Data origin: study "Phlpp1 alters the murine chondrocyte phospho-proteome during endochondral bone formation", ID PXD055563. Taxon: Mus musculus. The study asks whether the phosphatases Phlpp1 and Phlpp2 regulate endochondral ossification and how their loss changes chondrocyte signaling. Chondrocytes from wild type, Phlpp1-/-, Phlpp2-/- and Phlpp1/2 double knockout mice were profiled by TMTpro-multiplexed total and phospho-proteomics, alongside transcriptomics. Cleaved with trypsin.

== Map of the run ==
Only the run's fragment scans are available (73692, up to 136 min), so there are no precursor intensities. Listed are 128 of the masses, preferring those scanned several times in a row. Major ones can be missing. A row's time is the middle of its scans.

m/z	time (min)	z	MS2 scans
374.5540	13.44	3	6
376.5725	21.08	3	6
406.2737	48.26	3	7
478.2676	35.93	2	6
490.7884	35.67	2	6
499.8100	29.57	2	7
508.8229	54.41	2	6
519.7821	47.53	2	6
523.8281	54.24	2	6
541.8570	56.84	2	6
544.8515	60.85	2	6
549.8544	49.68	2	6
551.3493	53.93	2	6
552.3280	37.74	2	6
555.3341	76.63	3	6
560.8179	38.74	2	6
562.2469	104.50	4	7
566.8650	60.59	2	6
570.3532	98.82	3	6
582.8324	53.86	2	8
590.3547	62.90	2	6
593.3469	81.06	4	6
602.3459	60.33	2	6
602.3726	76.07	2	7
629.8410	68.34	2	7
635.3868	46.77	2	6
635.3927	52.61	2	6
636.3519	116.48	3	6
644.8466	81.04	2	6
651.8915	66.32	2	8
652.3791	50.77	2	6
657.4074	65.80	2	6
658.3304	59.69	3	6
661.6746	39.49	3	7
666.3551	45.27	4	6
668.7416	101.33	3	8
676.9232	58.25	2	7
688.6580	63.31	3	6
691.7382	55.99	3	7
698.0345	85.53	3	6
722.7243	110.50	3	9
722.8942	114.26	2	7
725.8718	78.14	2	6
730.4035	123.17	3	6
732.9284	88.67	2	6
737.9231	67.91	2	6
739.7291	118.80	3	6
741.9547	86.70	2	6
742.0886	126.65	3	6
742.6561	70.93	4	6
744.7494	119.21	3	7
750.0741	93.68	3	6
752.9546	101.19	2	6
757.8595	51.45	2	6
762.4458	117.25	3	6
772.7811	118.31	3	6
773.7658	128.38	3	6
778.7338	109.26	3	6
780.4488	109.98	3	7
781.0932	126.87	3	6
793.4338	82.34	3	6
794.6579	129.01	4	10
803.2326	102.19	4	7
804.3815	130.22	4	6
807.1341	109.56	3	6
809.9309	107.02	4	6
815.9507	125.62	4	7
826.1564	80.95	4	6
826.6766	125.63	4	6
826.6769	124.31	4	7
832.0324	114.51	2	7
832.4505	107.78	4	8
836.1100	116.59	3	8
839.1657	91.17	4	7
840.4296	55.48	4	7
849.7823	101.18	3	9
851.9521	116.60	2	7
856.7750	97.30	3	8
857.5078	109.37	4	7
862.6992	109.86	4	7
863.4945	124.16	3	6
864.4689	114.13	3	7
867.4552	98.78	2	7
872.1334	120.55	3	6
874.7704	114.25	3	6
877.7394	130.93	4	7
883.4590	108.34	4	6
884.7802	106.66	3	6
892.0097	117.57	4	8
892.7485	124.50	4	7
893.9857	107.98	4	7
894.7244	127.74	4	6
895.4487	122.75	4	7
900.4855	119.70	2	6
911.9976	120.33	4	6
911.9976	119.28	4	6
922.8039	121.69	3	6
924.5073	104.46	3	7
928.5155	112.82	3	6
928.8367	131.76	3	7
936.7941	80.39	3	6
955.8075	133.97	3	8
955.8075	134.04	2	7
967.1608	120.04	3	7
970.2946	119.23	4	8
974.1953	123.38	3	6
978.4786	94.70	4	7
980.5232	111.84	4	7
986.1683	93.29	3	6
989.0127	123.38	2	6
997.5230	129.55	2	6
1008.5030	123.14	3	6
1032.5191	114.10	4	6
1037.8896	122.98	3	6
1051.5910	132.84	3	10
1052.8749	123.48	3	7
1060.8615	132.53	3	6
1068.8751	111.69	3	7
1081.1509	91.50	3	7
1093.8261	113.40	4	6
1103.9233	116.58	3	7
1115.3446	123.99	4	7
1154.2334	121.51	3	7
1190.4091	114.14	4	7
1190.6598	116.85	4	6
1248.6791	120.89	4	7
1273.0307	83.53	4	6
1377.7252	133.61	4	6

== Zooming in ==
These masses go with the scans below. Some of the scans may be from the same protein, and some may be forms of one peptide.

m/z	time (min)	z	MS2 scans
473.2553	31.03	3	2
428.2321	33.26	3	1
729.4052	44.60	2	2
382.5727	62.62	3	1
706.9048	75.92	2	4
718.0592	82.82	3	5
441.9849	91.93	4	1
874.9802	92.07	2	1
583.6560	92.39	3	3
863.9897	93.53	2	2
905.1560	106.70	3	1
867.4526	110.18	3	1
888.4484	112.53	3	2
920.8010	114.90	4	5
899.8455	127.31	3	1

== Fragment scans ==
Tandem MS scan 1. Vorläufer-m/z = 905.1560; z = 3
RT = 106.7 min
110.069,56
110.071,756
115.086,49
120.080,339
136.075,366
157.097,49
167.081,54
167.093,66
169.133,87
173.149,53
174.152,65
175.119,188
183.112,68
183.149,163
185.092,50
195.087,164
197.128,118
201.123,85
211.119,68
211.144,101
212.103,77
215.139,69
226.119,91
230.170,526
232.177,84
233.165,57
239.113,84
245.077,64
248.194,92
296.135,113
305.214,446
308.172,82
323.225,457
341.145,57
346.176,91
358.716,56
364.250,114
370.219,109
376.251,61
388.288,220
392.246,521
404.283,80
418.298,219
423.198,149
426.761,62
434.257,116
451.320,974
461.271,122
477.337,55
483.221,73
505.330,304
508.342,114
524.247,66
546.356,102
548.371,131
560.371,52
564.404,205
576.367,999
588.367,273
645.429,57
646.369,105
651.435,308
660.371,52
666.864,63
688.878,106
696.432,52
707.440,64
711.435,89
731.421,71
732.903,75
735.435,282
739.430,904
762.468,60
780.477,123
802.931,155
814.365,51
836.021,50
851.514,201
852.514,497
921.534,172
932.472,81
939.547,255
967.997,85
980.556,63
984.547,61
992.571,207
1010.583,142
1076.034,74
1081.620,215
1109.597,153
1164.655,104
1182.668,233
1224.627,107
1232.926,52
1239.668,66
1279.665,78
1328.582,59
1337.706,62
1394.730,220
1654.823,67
Candidates:
  (+304.21)-SLAYLSAATHGLDEEAESLK(+304.21) | high
Source protein: Coatomer subunit alpha (Copa, Q8CIE6)
Peaks accounted for:
  451.320 y1
  564.404 y2
  651.435 y3
  780.477 y4
  851.514 y5
  980.556 y6
  1109.597 y7
  1224.627 y8
  1337.706 y9
  1394.730 y10
  392.246 b1
  505.330 b2
  576.367 b3
  739.430 b4
  852.514 b5
  939.547 b6
  1010.583 b7
  1081.620 b8
  1182.668 b9
  660.371 b10^2+
  688.878 b11^2+
  802.931 b13^2+
  762.468 y4-18
  921.534 b6-18
  992.571 b7-18
  1164.655 b9-18
  364.250 a1
  477.337 a2
  548.371 a3
  711.435 a4
  167.093 HG-28 internal
  183.112 LS-18 internal
  195.087 HG internal
  201.123 LS internal
  211.119 TH-28 internal
  239.113 TH internal
  245.077 DE internal
  296.135 THG internal
  308.172 HGL internal
  423.198 HGLD internal
  110.071 imm. H
  136.075 imm. Y
  305.214 whole tag

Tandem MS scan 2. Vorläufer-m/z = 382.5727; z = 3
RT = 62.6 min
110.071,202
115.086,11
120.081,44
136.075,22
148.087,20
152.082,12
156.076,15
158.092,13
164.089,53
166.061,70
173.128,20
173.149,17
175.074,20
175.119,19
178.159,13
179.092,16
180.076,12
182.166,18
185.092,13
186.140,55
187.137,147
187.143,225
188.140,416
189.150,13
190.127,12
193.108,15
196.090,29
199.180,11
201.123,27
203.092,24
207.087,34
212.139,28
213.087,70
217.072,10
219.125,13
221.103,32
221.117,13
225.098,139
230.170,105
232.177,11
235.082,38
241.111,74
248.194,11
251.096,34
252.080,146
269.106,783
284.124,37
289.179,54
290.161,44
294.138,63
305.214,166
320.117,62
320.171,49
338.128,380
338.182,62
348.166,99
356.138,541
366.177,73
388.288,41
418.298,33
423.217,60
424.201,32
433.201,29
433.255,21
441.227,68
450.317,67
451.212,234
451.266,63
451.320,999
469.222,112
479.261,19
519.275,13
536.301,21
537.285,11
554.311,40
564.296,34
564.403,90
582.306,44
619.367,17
Candidates:
  MHSLLIK(+304.21) | fairly high
Source protein: Coatomer subunit alpha (Copa, Q8CIE6)
Peaks accounted for:
  451.320 y1
  564.403 y2
  269.106 b2
  356.138 b3
  469.222 b4
  582.306 b5
  251.096 b2-18
  338.128 b3-18
  451.212 b4-18
  564.296 b5-18
  241.111 a2
  441.227 a4
  554.311 a5
  173.128 SL-28 internal
  201.123 SL internal
  207.087 HS-18 internal
  225.098 HS internal
  320.171 HSL-18 internal
  338.182 HSL internal
  451.266 HSLL internal
  110.071 imm. H
  305.214 whole tag

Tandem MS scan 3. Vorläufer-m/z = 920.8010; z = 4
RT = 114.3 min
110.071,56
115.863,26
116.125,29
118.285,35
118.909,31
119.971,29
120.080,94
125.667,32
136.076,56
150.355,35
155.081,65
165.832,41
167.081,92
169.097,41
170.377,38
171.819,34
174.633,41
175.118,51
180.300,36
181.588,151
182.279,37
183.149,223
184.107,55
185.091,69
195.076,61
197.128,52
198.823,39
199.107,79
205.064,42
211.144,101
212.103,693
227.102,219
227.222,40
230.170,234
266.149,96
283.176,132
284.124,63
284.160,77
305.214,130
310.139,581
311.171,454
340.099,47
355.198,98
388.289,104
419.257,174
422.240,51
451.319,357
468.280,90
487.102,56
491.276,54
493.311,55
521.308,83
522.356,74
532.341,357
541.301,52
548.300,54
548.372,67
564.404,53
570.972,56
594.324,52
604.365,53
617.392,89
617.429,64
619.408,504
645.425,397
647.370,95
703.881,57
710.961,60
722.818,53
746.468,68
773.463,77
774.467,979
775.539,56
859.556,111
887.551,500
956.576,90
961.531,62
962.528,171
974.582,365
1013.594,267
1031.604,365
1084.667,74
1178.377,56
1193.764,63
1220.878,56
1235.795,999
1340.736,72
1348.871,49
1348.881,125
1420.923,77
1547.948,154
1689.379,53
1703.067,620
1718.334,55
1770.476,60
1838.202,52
Candidates:
  (+304.21)-NLLEISGPETVPLPNVPSVALPSK(+304.21)PAK(+304.21) | high
Source protein: Charged multivesicular body protein 4b (Chmp4b, Q9D8B3)
Peaks accounted for:
  451.319 y1
  522.356 y2
  619.408 y3
  1235.795 y6
  1348.881 y7
  1703.067 y11
  419.257 b1
  532.341 b2
  645.425 b3
  774.467 b4
  887.551 b5
  974.582 b6
  1031.604 b7
  956.576 b6-18
  1013.594 b7-18
  1340.736 b10-18
  617.429 a3
  746.468 a4
  859.556 a5
  155.081 GP internal
  167.081 PS-18 internal
  169.097 PA internal
  183.149 PL-28 internal
  184.107 PN-28 internal
  185.091 PS internal
  197.128 VP internal
  199.107 PE-28 internal
  211.144 PL internal
  212.103 PN internal
  227.102 PE internal
  266.149 VPS-18 internal
  284.124 GPE internal
  284.160 VPS internal
  311.171 PNV internal
  355.198 ISGP internal
  422.240 PLPN internal
  468.280 PSVAL internal
  521.308 PLPNV internal
  594.324 PNVPSV internal
  617.392 PSK(+304.21) internal
  305.214 whole tag

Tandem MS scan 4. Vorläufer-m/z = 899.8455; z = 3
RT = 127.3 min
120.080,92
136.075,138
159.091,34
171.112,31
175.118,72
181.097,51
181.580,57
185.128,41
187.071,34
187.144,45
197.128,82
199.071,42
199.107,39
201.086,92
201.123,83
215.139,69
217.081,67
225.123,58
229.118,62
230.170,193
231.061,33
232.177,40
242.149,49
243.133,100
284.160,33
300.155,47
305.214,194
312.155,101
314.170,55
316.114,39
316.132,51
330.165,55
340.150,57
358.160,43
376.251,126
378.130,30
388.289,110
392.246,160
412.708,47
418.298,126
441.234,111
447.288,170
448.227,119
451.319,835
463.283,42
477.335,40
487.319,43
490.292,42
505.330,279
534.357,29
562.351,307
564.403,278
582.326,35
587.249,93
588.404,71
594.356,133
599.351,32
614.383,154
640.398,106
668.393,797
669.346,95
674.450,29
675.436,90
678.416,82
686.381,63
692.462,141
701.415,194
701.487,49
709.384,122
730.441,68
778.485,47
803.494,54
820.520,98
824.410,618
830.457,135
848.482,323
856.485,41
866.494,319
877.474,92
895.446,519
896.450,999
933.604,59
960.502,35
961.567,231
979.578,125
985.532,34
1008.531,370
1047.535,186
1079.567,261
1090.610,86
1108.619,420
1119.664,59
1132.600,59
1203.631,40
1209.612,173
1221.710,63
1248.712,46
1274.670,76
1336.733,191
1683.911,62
Candidates:
  (+304.21)-SIYPTLEIDIEGELQQLK(+304.21) | high
Source protein: Adenylosuccinate synthetase isozyme 2 (Adss2, P46664)
Peaks accounted for:
  451.319 y1
  564.403 y2
  692.462 y3
  820.520 y4
  933.604 y5
  1119.664 y7
  1248.712 y8
  392.246 b1
  505.330 b2
  668.393 b3
  866.494 b5
  979.578 b6
  1108.619 b7
  1221.710 b8
  1336.733 b9
  674.450 y3-18
  675.436 y3-17
  803.494 y4-17
  487.319 b2-18
  848.482 b5-18
  961.567 b6-18
  1090.610 b7-18
  477.335 a2
  640.398 a3
  300.155 IEG internal
  316.114 EGE internal
  340.150 EID-18 internal
  358.160 EID internal
  441.234 PTLE internal
  669.346 PTLEID internal
  136.075 imm. Y
  305.214 whole tag
Another precursor seems to contribute: (+304.21)-AAFDDAIAELDTLSEESYK(+304.21) (3+), giving b2 447.288, b3 594.356, y2 614.383, y3 701.415, b4 709.384, b5 824.410, y4 830.457, b6 895.446, b7 1008.531, b8 1079.567

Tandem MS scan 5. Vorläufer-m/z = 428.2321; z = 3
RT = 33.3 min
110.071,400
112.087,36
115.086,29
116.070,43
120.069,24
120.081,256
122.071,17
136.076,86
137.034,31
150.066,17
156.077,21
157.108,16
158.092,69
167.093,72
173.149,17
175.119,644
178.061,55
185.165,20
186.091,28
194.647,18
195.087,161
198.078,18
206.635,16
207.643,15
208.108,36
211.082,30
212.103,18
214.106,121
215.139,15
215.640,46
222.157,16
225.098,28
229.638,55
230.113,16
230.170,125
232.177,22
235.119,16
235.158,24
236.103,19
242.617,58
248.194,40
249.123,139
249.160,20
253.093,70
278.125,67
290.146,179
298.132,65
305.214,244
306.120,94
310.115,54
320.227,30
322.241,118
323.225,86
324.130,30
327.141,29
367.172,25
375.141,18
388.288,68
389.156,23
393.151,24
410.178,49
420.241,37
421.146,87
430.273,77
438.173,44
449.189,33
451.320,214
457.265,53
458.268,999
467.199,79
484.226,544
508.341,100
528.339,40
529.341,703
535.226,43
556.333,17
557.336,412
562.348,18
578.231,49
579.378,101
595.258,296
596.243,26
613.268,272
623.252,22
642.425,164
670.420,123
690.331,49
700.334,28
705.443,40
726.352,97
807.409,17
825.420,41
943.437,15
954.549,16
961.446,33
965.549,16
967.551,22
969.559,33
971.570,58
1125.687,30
Candidates:
  (+304.21)-H(+15.99)VLEGHDR | fairly high
Source protein: Coatomer subunit alpha (Copa, Q8CIE6)
Peaks accounted for:
  175.119 y1
  290.146 y2
  214.106 y3^2+
  484.226 y4
  242.617 y4^2+
  613.268 y5
  726.352 y6
  825.420 y7
  458.268 b1
  229.638 b1^2+
  557.336 b2
  670.420 b3
  157.108 y1-18
  158.092 y1-17
  410.178 y3-17
  467.199 y4-17
  595.258 y5-18
  596.243 y5-17
  298.132 y5-18^2+
  807.409 y7-18
  430.273 a1
  529.341 a2
  642.425 a3
  167.093 GH-28 internal
  195.087 GH internal
  225.098 HD-28 internal
  253.093 HD internal
  306.120 EGH-18 internal
  310.115 GHD internal
  324.130 EGH internal
  110.071 imm. H
  112.087 imm. R-17
  305.214 whole tag

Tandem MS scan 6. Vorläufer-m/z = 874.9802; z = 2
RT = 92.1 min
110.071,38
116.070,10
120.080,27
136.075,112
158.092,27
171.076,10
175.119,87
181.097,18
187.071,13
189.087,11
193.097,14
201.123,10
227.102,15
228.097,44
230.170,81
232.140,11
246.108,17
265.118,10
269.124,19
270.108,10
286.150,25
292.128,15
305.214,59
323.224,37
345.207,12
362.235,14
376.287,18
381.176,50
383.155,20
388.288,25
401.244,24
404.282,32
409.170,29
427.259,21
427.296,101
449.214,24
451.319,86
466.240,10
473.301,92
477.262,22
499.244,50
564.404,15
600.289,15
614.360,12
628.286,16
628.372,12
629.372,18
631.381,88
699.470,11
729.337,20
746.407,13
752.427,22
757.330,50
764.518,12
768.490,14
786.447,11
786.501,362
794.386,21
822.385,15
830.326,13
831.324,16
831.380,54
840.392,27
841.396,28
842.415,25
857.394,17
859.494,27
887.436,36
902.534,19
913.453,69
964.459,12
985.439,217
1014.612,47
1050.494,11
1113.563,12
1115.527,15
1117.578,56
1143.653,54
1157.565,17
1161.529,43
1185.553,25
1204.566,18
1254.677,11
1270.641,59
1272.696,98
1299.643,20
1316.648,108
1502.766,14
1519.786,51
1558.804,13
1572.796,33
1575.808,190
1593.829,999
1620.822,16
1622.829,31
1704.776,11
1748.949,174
Candidates:
  (+304.21)-GDEELDSLIK(+304.21) plus a sodium ion in place of a proton (+21.982 Da), site not determined | low
Source protein: Histone H2A.Z (H2az1, P0C0S6) (or a close relative), if the peptide is right
Peaks accounted for:
  451.319 y1
  564.404 y2
  764.518 y4
  1014.612 y6
  1143.653 y7
  1272.696 y8
  362.235 b1
  477.262 b2
  985.439 b6
  1185.553 b8
  1254.677 y8-18
  1157.565 a8
  1748.949 p
  305.214 whole tag

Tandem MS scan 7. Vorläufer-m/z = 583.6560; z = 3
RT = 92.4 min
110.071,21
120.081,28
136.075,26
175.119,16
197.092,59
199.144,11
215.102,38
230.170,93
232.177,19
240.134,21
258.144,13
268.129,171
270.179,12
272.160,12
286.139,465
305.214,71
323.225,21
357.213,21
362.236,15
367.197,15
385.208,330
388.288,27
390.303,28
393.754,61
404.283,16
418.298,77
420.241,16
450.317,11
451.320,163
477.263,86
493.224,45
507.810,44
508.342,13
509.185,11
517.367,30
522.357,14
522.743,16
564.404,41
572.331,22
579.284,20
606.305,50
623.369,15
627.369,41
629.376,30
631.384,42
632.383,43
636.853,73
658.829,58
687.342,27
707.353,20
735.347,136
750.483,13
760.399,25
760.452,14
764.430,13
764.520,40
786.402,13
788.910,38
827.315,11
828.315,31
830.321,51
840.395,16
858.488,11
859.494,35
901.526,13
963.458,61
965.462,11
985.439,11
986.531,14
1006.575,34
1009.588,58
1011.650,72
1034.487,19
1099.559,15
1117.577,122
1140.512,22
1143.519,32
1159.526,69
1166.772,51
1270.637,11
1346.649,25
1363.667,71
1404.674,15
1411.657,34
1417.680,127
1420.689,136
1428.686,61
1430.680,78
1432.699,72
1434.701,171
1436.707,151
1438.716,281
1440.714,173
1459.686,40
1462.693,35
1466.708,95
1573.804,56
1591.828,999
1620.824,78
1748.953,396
Candidates:
  (+304.21)-GDEELDSLIK(+304.21) + a sodium ion in place of a proton (+21.982 Da) (site open) | low
Source protein: Histone H2A.Z (H2az1, P0C0S6) (or a close relative), if the peptide is right
Peaks accounted for:
  451.320 y1
  564.404 y2
  764.520 y4
  901.526 y5
  507.810 y6^2+
  572.331 y7^2+
  636.853 y8^2+
  362.236 b1
  477.263 b2
  606.305 b3
  735.347 b4
  985.439 b6
  707.353 a4
  1748.953 p
  305.214 whole tag

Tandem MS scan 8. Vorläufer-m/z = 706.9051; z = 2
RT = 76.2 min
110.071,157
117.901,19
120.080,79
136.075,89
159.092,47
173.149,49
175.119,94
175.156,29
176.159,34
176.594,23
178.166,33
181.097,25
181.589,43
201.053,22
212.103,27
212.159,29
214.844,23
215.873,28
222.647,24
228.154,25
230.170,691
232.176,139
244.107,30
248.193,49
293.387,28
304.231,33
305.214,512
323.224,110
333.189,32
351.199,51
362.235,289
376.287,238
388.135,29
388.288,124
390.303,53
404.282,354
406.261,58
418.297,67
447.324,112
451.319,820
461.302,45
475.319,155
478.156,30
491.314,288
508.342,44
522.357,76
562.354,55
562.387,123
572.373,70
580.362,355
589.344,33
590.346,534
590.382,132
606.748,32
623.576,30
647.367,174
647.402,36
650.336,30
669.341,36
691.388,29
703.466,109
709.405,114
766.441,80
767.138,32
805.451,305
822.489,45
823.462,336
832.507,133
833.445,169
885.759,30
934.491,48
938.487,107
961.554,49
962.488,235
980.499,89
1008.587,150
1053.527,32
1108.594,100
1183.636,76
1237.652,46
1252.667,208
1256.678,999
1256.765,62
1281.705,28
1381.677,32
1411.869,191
Candidates:
  (+304.21)-GLDGWEK(+304.21) | high
Source protein: Adenylosuccinate synthetase isozyme 2 (Adss2, P46664)
Peaks accounted for:
  451.319 y1
  580.362 y2
  766.441 y3
  823.462 y4
  938.487 y5
  362.235 b1
  475.319 b2
  590.346 b3
  647.367 b4
  833.445 b5
  962.488 b6
  805.451 y4-18
  447.324 a2
  562.354 a3
  934.491 a6
  159.092 imm. W
  305.214 whole tag
Another precursor seems to contribute: (+304.21)-VSVLEEK(+304.21) (2+), giving b2 491.314, b3 590.382, b4 703.466, y3 709.405, y4 822.489, b5 832.507, b6 961.554, y6 1008.587

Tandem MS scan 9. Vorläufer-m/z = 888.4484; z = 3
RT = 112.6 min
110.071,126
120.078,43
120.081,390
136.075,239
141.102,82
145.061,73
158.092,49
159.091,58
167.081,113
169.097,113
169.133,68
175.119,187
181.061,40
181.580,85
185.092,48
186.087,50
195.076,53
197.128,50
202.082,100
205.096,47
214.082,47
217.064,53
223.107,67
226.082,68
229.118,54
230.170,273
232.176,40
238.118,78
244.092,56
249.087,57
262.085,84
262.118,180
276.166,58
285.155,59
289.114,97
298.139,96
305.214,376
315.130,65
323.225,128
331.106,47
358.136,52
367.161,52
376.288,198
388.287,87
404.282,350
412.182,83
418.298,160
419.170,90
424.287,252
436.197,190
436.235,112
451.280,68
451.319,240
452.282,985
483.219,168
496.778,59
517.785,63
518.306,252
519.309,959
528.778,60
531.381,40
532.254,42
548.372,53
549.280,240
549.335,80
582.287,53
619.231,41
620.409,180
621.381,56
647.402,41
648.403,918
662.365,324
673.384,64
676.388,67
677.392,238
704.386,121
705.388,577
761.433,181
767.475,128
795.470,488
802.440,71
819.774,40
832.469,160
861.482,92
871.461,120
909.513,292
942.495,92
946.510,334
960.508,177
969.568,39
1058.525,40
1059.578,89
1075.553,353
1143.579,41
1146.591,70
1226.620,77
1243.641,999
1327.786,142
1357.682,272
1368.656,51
Candidates:
  (+304.21)-FPVFNM(+15.99)SYNPAENAVLLC(+57.02)TR | high
Source protein: Coatomer subunit alpha (Copa, Q8CIE6)
Peaks accounted for:
  175.119 y1
  276.166 y2
  436.197 y3
  549.280 y4
  662.365 y5
  761.433 y6
  832.469 y7
  946.510 y8
  1075.553 y9
  1146.591 y10
  1243.641 y11
  1357.682 y12
  452.282 b1
  549.335 b2
  648.403 b3
  795.470 b4
  909.513 b5
  1143.579 b7
  158.092 y1-17
  419.170 y3-17
  532.254 y4-17
  1058.525 y9-17
  1226.620 y11-17
  424.287 a1
  620.409 a3
  767.475 a4
  141.102 PA-28 internal
  169.097 PA internal
  169.133 PV-28 internal
  186.087 NA internal
  197.128 PV internal
  226.082 EN-18 internal
  244.092 EN internal
  262.085 NM(+15.99) internal
  262.118 FN internal
  285.155 NAV internal
  298.139 PAE internal
  315.130 AEN internal
  412.182 NPAE internal
  483.219 PAENA internal
  582.287 PAENAV internal
  120.081 imm. F
  136.075 imm. Y
  305.214 whole tag

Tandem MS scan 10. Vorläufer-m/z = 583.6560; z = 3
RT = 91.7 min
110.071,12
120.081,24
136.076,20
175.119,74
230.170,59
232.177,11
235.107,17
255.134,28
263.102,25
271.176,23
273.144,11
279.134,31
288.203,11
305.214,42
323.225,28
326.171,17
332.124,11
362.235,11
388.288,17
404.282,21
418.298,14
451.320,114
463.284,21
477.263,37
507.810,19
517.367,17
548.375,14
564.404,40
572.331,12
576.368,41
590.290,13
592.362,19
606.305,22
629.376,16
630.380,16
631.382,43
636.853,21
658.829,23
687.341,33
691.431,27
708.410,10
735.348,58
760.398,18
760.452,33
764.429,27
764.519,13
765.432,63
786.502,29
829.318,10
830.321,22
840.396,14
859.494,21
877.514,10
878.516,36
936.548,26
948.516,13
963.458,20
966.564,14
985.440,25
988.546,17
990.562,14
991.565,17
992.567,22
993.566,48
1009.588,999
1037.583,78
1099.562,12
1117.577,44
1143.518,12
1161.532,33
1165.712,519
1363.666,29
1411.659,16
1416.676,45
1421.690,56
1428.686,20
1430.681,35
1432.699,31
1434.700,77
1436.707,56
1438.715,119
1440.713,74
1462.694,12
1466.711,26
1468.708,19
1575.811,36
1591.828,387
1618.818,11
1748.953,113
Candidates:
  (+304.21)-GDEELDSLIK(+304.21) plus a sodium ion in place of a proton (+21.982 Da), site not determined | low
Source protein: Histone H2A.Z (H2az1, P0C0S6) (or a close relative), if the peptide is right
Peaks accounted for:
  451.320 y1
  564.404 y2
  764.519 y4
  507.810 y6^2+
  572.331 y7^2+
  636.853 y8^2+
  362.235 b1
  477.263 b2
  606.305 b3
  735.348 b4
  985.440 b6
  1748.953 p
  305.214 whole tag

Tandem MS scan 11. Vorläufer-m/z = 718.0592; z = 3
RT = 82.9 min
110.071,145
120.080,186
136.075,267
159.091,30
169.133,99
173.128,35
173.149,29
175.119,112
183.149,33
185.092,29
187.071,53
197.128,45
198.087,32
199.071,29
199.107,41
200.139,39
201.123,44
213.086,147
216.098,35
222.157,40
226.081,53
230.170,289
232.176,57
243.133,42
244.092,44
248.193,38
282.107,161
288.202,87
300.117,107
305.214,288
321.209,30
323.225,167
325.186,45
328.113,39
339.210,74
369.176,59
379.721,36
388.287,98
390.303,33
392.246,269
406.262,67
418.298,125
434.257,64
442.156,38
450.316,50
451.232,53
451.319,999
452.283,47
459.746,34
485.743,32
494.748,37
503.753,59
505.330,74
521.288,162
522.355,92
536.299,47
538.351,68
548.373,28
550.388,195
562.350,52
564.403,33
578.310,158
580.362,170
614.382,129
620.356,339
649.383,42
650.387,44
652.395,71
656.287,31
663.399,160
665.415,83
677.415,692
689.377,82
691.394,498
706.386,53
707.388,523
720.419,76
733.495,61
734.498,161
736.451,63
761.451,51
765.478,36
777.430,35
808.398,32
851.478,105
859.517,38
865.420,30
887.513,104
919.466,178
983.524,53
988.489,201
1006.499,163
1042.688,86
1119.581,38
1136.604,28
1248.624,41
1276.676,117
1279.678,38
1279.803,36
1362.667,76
Candidates:
  (+304.21)-SIDSPDSLENIPEK(+304.21) | high
Source protein: Transforming protein RhoA (Rhoa, Q9QUI0) (or a close relative)
Peaks accounted for:
  451.319 y1
  580.362 y2
  677.415 y3
  339.210 y3^2+
  392.246 b1
  505.330 b2
  620.356 b3
  707.388 b4
  919.466 b6
  1006.499 b7
  1119.581 b8
  1248.624 b9
  1362.667 b10
  562.350 y2-18
  887.513 y5-17
  689.377 b4-18
  988.489 b7-18
  282.107 DSP-18 internal
  300.117 DSP internal
  325.186 NIP internal
  656.287 PDSLEN internal
  305.214 whole tag

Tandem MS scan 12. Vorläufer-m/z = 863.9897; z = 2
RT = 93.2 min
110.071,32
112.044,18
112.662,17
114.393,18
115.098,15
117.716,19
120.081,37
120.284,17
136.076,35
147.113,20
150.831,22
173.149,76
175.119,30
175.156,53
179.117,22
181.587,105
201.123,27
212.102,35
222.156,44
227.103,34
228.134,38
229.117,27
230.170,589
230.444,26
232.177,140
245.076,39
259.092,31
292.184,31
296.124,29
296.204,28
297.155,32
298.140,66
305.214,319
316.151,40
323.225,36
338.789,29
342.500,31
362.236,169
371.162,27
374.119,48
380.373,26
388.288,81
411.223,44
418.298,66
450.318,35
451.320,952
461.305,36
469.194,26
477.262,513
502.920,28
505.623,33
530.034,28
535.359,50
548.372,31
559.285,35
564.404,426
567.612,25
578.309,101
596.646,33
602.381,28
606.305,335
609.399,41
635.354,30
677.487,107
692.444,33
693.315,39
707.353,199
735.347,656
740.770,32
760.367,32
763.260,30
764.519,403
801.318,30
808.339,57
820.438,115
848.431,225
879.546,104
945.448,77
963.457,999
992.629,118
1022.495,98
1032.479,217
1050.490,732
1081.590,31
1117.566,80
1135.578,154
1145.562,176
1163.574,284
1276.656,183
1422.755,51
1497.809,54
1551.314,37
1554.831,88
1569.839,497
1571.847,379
Candidates:
  (+304.21)-GDEELDSLIK(+304.21) | high
Source protein: Histone H2A.Z (H2az1, P0C0S6) (or a close relative)
Peaks accounted for:
  451.320 y1
  564.404 y2
  677.487 y3
  764.519 y4
  879.546 y5
  992.629 y6
  362.236 b1
  477.262 b2
  606.305 b3
  735.347 b4
  848.431 b5
  963.457 b6
  1050.490 b7
  1163.574 b8
  1276.656 b9
  945.448 b6-18
  1032.479 b7-18
  1145.562 b8-18
  578.309 a3
  707.353 a4
  820.438 a5
  1022.495 a7
  1135.578 a8
  201.123 SL internal
  229.117 LD internal
  245.076 DE internal
  259.092 EE internal
  298.140 LDS-18 internal
  316.151 LDS internal
  374.119 DEE internal
  305.214 whole tag

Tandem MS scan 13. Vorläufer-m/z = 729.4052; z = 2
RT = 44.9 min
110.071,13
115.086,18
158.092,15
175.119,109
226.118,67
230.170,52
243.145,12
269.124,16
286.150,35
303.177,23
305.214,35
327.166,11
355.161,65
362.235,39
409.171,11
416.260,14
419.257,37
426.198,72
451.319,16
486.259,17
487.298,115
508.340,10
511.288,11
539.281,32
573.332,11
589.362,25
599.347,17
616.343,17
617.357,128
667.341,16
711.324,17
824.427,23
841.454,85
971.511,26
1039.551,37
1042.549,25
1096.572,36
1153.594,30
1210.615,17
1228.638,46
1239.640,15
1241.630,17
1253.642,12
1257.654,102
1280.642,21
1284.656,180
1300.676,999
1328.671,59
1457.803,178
Candidates:
  (+304.21)-GGPTPQEAIQR | high
Source protein: Charged multivesicular body protein 4b (Chmp4b, Q9D8B3)
Peaks accounted for:
  175.119 y1
  303.177 y2
  416.260 y3
  487.298 y4
  616.343 y5
  841.454 y7
  1039.551 y9
  1096.572 y10
  362.235 b1
  419.257 b2
  617.357 b4
  971.511 b7
  1042.549 b8
  158.092 y1-17
  286.150 y2-17
  824.427 y7-17
  599.347 b4-18
  589.362 a4
  1457.803 p
  327.166 TPQ internal
  355.161 PQE internal
  426.198 PQEA internal
  539.281 PQEAI internal
  667.341 PQEAIQ internal
  305.214 whole tag

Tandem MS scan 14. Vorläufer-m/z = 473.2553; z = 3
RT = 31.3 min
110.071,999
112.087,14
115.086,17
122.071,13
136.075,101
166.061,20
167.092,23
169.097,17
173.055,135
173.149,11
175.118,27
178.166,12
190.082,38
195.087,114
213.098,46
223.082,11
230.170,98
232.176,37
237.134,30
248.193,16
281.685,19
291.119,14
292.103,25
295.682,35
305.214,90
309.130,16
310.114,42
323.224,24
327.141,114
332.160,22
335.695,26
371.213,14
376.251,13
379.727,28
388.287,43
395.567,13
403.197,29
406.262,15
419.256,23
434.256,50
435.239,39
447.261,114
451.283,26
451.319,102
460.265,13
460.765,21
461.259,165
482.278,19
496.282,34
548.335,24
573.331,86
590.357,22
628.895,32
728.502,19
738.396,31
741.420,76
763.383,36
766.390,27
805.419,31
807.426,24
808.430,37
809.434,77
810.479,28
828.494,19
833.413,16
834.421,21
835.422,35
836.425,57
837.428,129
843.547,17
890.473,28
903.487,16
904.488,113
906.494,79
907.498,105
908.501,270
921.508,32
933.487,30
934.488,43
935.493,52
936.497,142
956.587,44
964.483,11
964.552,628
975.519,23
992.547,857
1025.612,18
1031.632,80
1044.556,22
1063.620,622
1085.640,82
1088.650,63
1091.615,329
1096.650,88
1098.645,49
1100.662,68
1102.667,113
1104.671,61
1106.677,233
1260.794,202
Candidates:
  (+304.21)-ERPAYAVHGN | high
Source protein: Coatomer subunit alpha (Copa, Q8CIE6)
Peaks accounted for:
  190.082 y2
  327.141 y3
  434.256 b1
  590.357 b2
  295.682 b2^2+
  379.727 b4^2+
  921.508 b5
  461.259 b5^2+
  992.547 b6
  1091.615 b7
  173.055 y2-17
  309.130 y3-18
  310.114 y3-17
  573.331 b2-17
  335.695 b3-17^2+
  741.420 b4-17
  371.213 b4-17^2+
  904.488 b5-17
  975.519 b6-17
  406.262 a1
  964.552 a6
  1063.620 a7
  332.160 PAY internal
  403.197 PAYA internal
  110.071 imm. H
  112.087 imm. R-17
  136.075 imm. Y
  305.214 whole tag

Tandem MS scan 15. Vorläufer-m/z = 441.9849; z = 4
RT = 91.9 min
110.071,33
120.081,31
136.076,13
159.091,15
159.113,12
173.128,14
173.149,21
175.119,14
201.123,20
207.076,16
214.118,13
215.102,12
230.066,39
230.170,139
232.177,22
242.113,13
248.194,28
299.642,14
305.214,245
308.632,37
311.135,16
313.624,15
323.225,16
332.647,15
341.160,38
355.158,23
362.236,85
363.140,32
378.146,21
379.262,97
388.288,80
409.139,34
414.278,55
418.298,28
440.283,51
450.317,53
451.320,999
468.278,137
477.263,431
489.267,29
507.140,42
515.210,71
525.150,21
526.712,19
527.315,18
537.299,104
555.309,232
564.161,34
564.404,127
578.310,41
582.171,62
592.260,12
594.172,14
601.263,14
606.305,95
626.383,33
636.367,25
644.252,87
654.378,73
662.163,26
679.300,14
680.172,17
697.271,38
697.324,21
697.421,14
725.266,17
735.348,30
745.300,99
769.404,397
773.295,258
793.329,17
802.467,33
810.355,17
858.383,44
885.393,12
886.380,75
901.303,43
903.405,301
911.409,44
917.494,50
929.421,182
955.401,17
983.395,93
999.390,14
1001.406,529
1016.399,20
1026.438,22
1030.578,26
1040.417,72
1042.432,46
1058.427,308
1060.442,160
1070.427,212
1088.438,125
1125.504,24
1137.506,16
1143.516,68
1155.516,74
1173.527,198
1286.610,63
Against scan 12, this peptide measures about 37.95 Da heavier. Shared peaks include that scan's b1, b2, b3, y1 and y2. Shifted by that mass: scan 12's b4 to 773.295, b5 to 886.380, b6 to 1001.406, b7 to 1088.438.
Candidates:
  (+304.21)-GDEELDSLIK(+304.21) plus a calcium ion in place of two protons (+37.947 Da), site not determined | fairly high
Source protein: Histone H2A.Z (H2az1, P0C0S6) (or a close relative)
Peaks accounted for:
  451.320 y1
  564.404 y2
  362.236 b1
  477.263 b2
  606.305 b3
  773.295 b4
  886.380 b5
  1001.406 b6
  1088.438 b7
  983.395 b6-18
  1070.427 b7-18
  578.310 a3
  745.300 a4
  858.383 a5
  1060.442 a7
  525.150 DEE(+37.95)L internal
  305.214 whole tag

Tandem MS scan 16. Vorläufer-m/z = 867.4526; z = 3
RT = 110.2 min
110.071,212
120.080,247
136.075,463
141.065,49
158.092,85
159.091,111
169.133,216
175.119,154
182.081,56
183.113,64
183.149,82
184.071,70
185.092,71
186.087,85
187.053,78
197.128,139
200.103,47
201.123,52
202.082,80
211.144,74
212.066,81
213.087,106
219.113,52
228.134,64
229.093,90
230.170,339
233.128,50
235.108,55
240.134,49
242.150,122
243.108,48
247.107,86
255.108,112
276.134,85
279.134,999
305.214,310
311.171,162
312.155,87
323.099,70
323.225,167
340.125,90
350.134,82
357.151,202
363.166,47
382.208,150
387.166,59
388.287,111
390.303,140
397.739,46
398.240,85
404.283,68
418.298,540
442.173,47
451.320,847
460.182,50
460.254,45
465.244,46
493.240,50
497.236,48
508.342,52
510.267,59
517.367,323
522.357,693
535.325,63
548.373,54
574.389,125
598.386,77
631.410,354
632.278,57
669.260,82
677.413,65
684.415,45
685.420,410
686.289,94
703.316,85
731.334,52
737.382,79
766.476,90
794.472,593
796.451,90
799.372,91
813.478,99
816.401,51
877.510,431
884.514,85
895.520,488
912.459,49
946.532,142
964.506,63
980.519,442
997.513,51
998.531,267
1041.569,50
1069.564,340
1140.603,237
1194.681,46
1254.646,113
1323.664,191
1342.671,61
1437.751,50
Candidates:
  NNQFQALLQYADPVNAQYAK(+304.21) | high
Source protein: Polypyrimidine tract-binding protein 3 (Ptbp3, Q8BHD7)
Peaks accounted for:
  451.320 y1
  522.357 y2
  685.420 y3
  813.478 y4
  884.514 y5
  1194.681 y8
  229.093 b2
  357.151 b3
  632.278 b5
  703.316 b6
  816.401 b7
  796.451 y4-17
  212.066 b2-17
  340.125 b3-17
  686.289 b6-17
  799.372 b7-17
  912.459 b8-17
  311.171 PVN internal
  312.155 DPV internal
  350.134 YAD internal
  363.166 QYA internal
  382.208 PVNA internal
  460.254 FQAL internal
  510.267 PVNAQ internal
  120.080 imm. F
  136.075 imm. Y
  305.214 whole tag

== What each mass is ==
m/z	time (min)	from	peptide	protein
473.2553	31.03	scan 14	(+304.21)-ERPAYAVHGN	Copa
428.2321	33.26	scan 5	(+304.21)-H(+15.99)VLEGHDR	Copa
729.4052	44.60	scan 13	(+304.21)-GGPTPQEAIQR	Chmp4b
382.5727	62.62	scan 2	MHSLLIK(+304.21)	Copa
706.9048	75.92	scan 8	(+304.21)-GLDGWEK(+304.21)	Adss2
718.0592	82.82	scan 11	(+304.21)-SIDSPDSLENIPEK(+304.21)	Rhoa (or a close relative)
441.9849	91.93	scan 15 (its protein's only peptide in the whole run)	(+304.21)-GDEELDSLIK(+304.21) with a calcium ion in place of two protons (+37.947 Da) (unlocalised)	H2az1 (or a close relative) (rests on one peptide)
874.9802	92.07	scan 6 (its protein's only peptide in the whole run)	(+304.21)-GDEELDSLIK(+304.21) plus a sodium ion in place of a proton (+21.982 Da), site not determined (only a guess)	H2az1 (or a close relative), if the peptide is right (rests on one peptide)
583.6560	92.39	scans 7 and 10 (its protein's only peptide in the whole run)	(+304.21)-GDEELDSLIK(+304.21) + a sodium ion in place of a proton (+21.982 Da) (site open) (only a guess)	H2az1 (or a close relative), if the peptide is right (rests on one peptide)
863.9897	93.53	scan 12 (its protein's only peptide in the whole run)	(+304.21)-GDEELDSLIK(+304.21)	H2az1 (or a close relative) (rests on one peptide)
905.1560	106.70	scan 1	(+304.21)-SLAYLSAATHGLDEEAESLK(+304.21)	Copa
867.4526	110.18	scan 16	NNQFQALLQYADPVNAQYAK(+304.21)	Ptbp3
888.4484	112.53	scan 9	(+304.21)-FPVFNM(+15.99)SYNPAENAVLLC(+57.02)TR	Copa
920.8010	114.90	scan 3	(+304.21)-NLLEISGPETVPLPNVPSVALPSK(+304.21)PAK(+304.21)	Chmp4b
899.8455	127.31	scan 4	(+304.21)-SIYPTLEIDIEGELQQLK(+304.21)	Adss2

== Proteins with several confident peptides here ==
- Scans 1, 2, 5, 9 and 14: 5 peptides of Coatomer subunit alpha (Copa, Q8CIE6). These scans cover residues 199-206, 322-331, 363-382, 432-438 and 756-775 of its 1224 residues.
- Scans 3 and 13: 2 peptides of Charged multivesicular body protein 4b (Chmp4b, Q9D8B3). These scans cover residues 18-28 and 179-205 of its 224 residues.
- Scans 4 and 8: 2 peptides of Adenylosuccinate synthetase isozyme 2 (Adss2, P46664). These scans cover residues 119-125 and 204-221 of its 456 residues.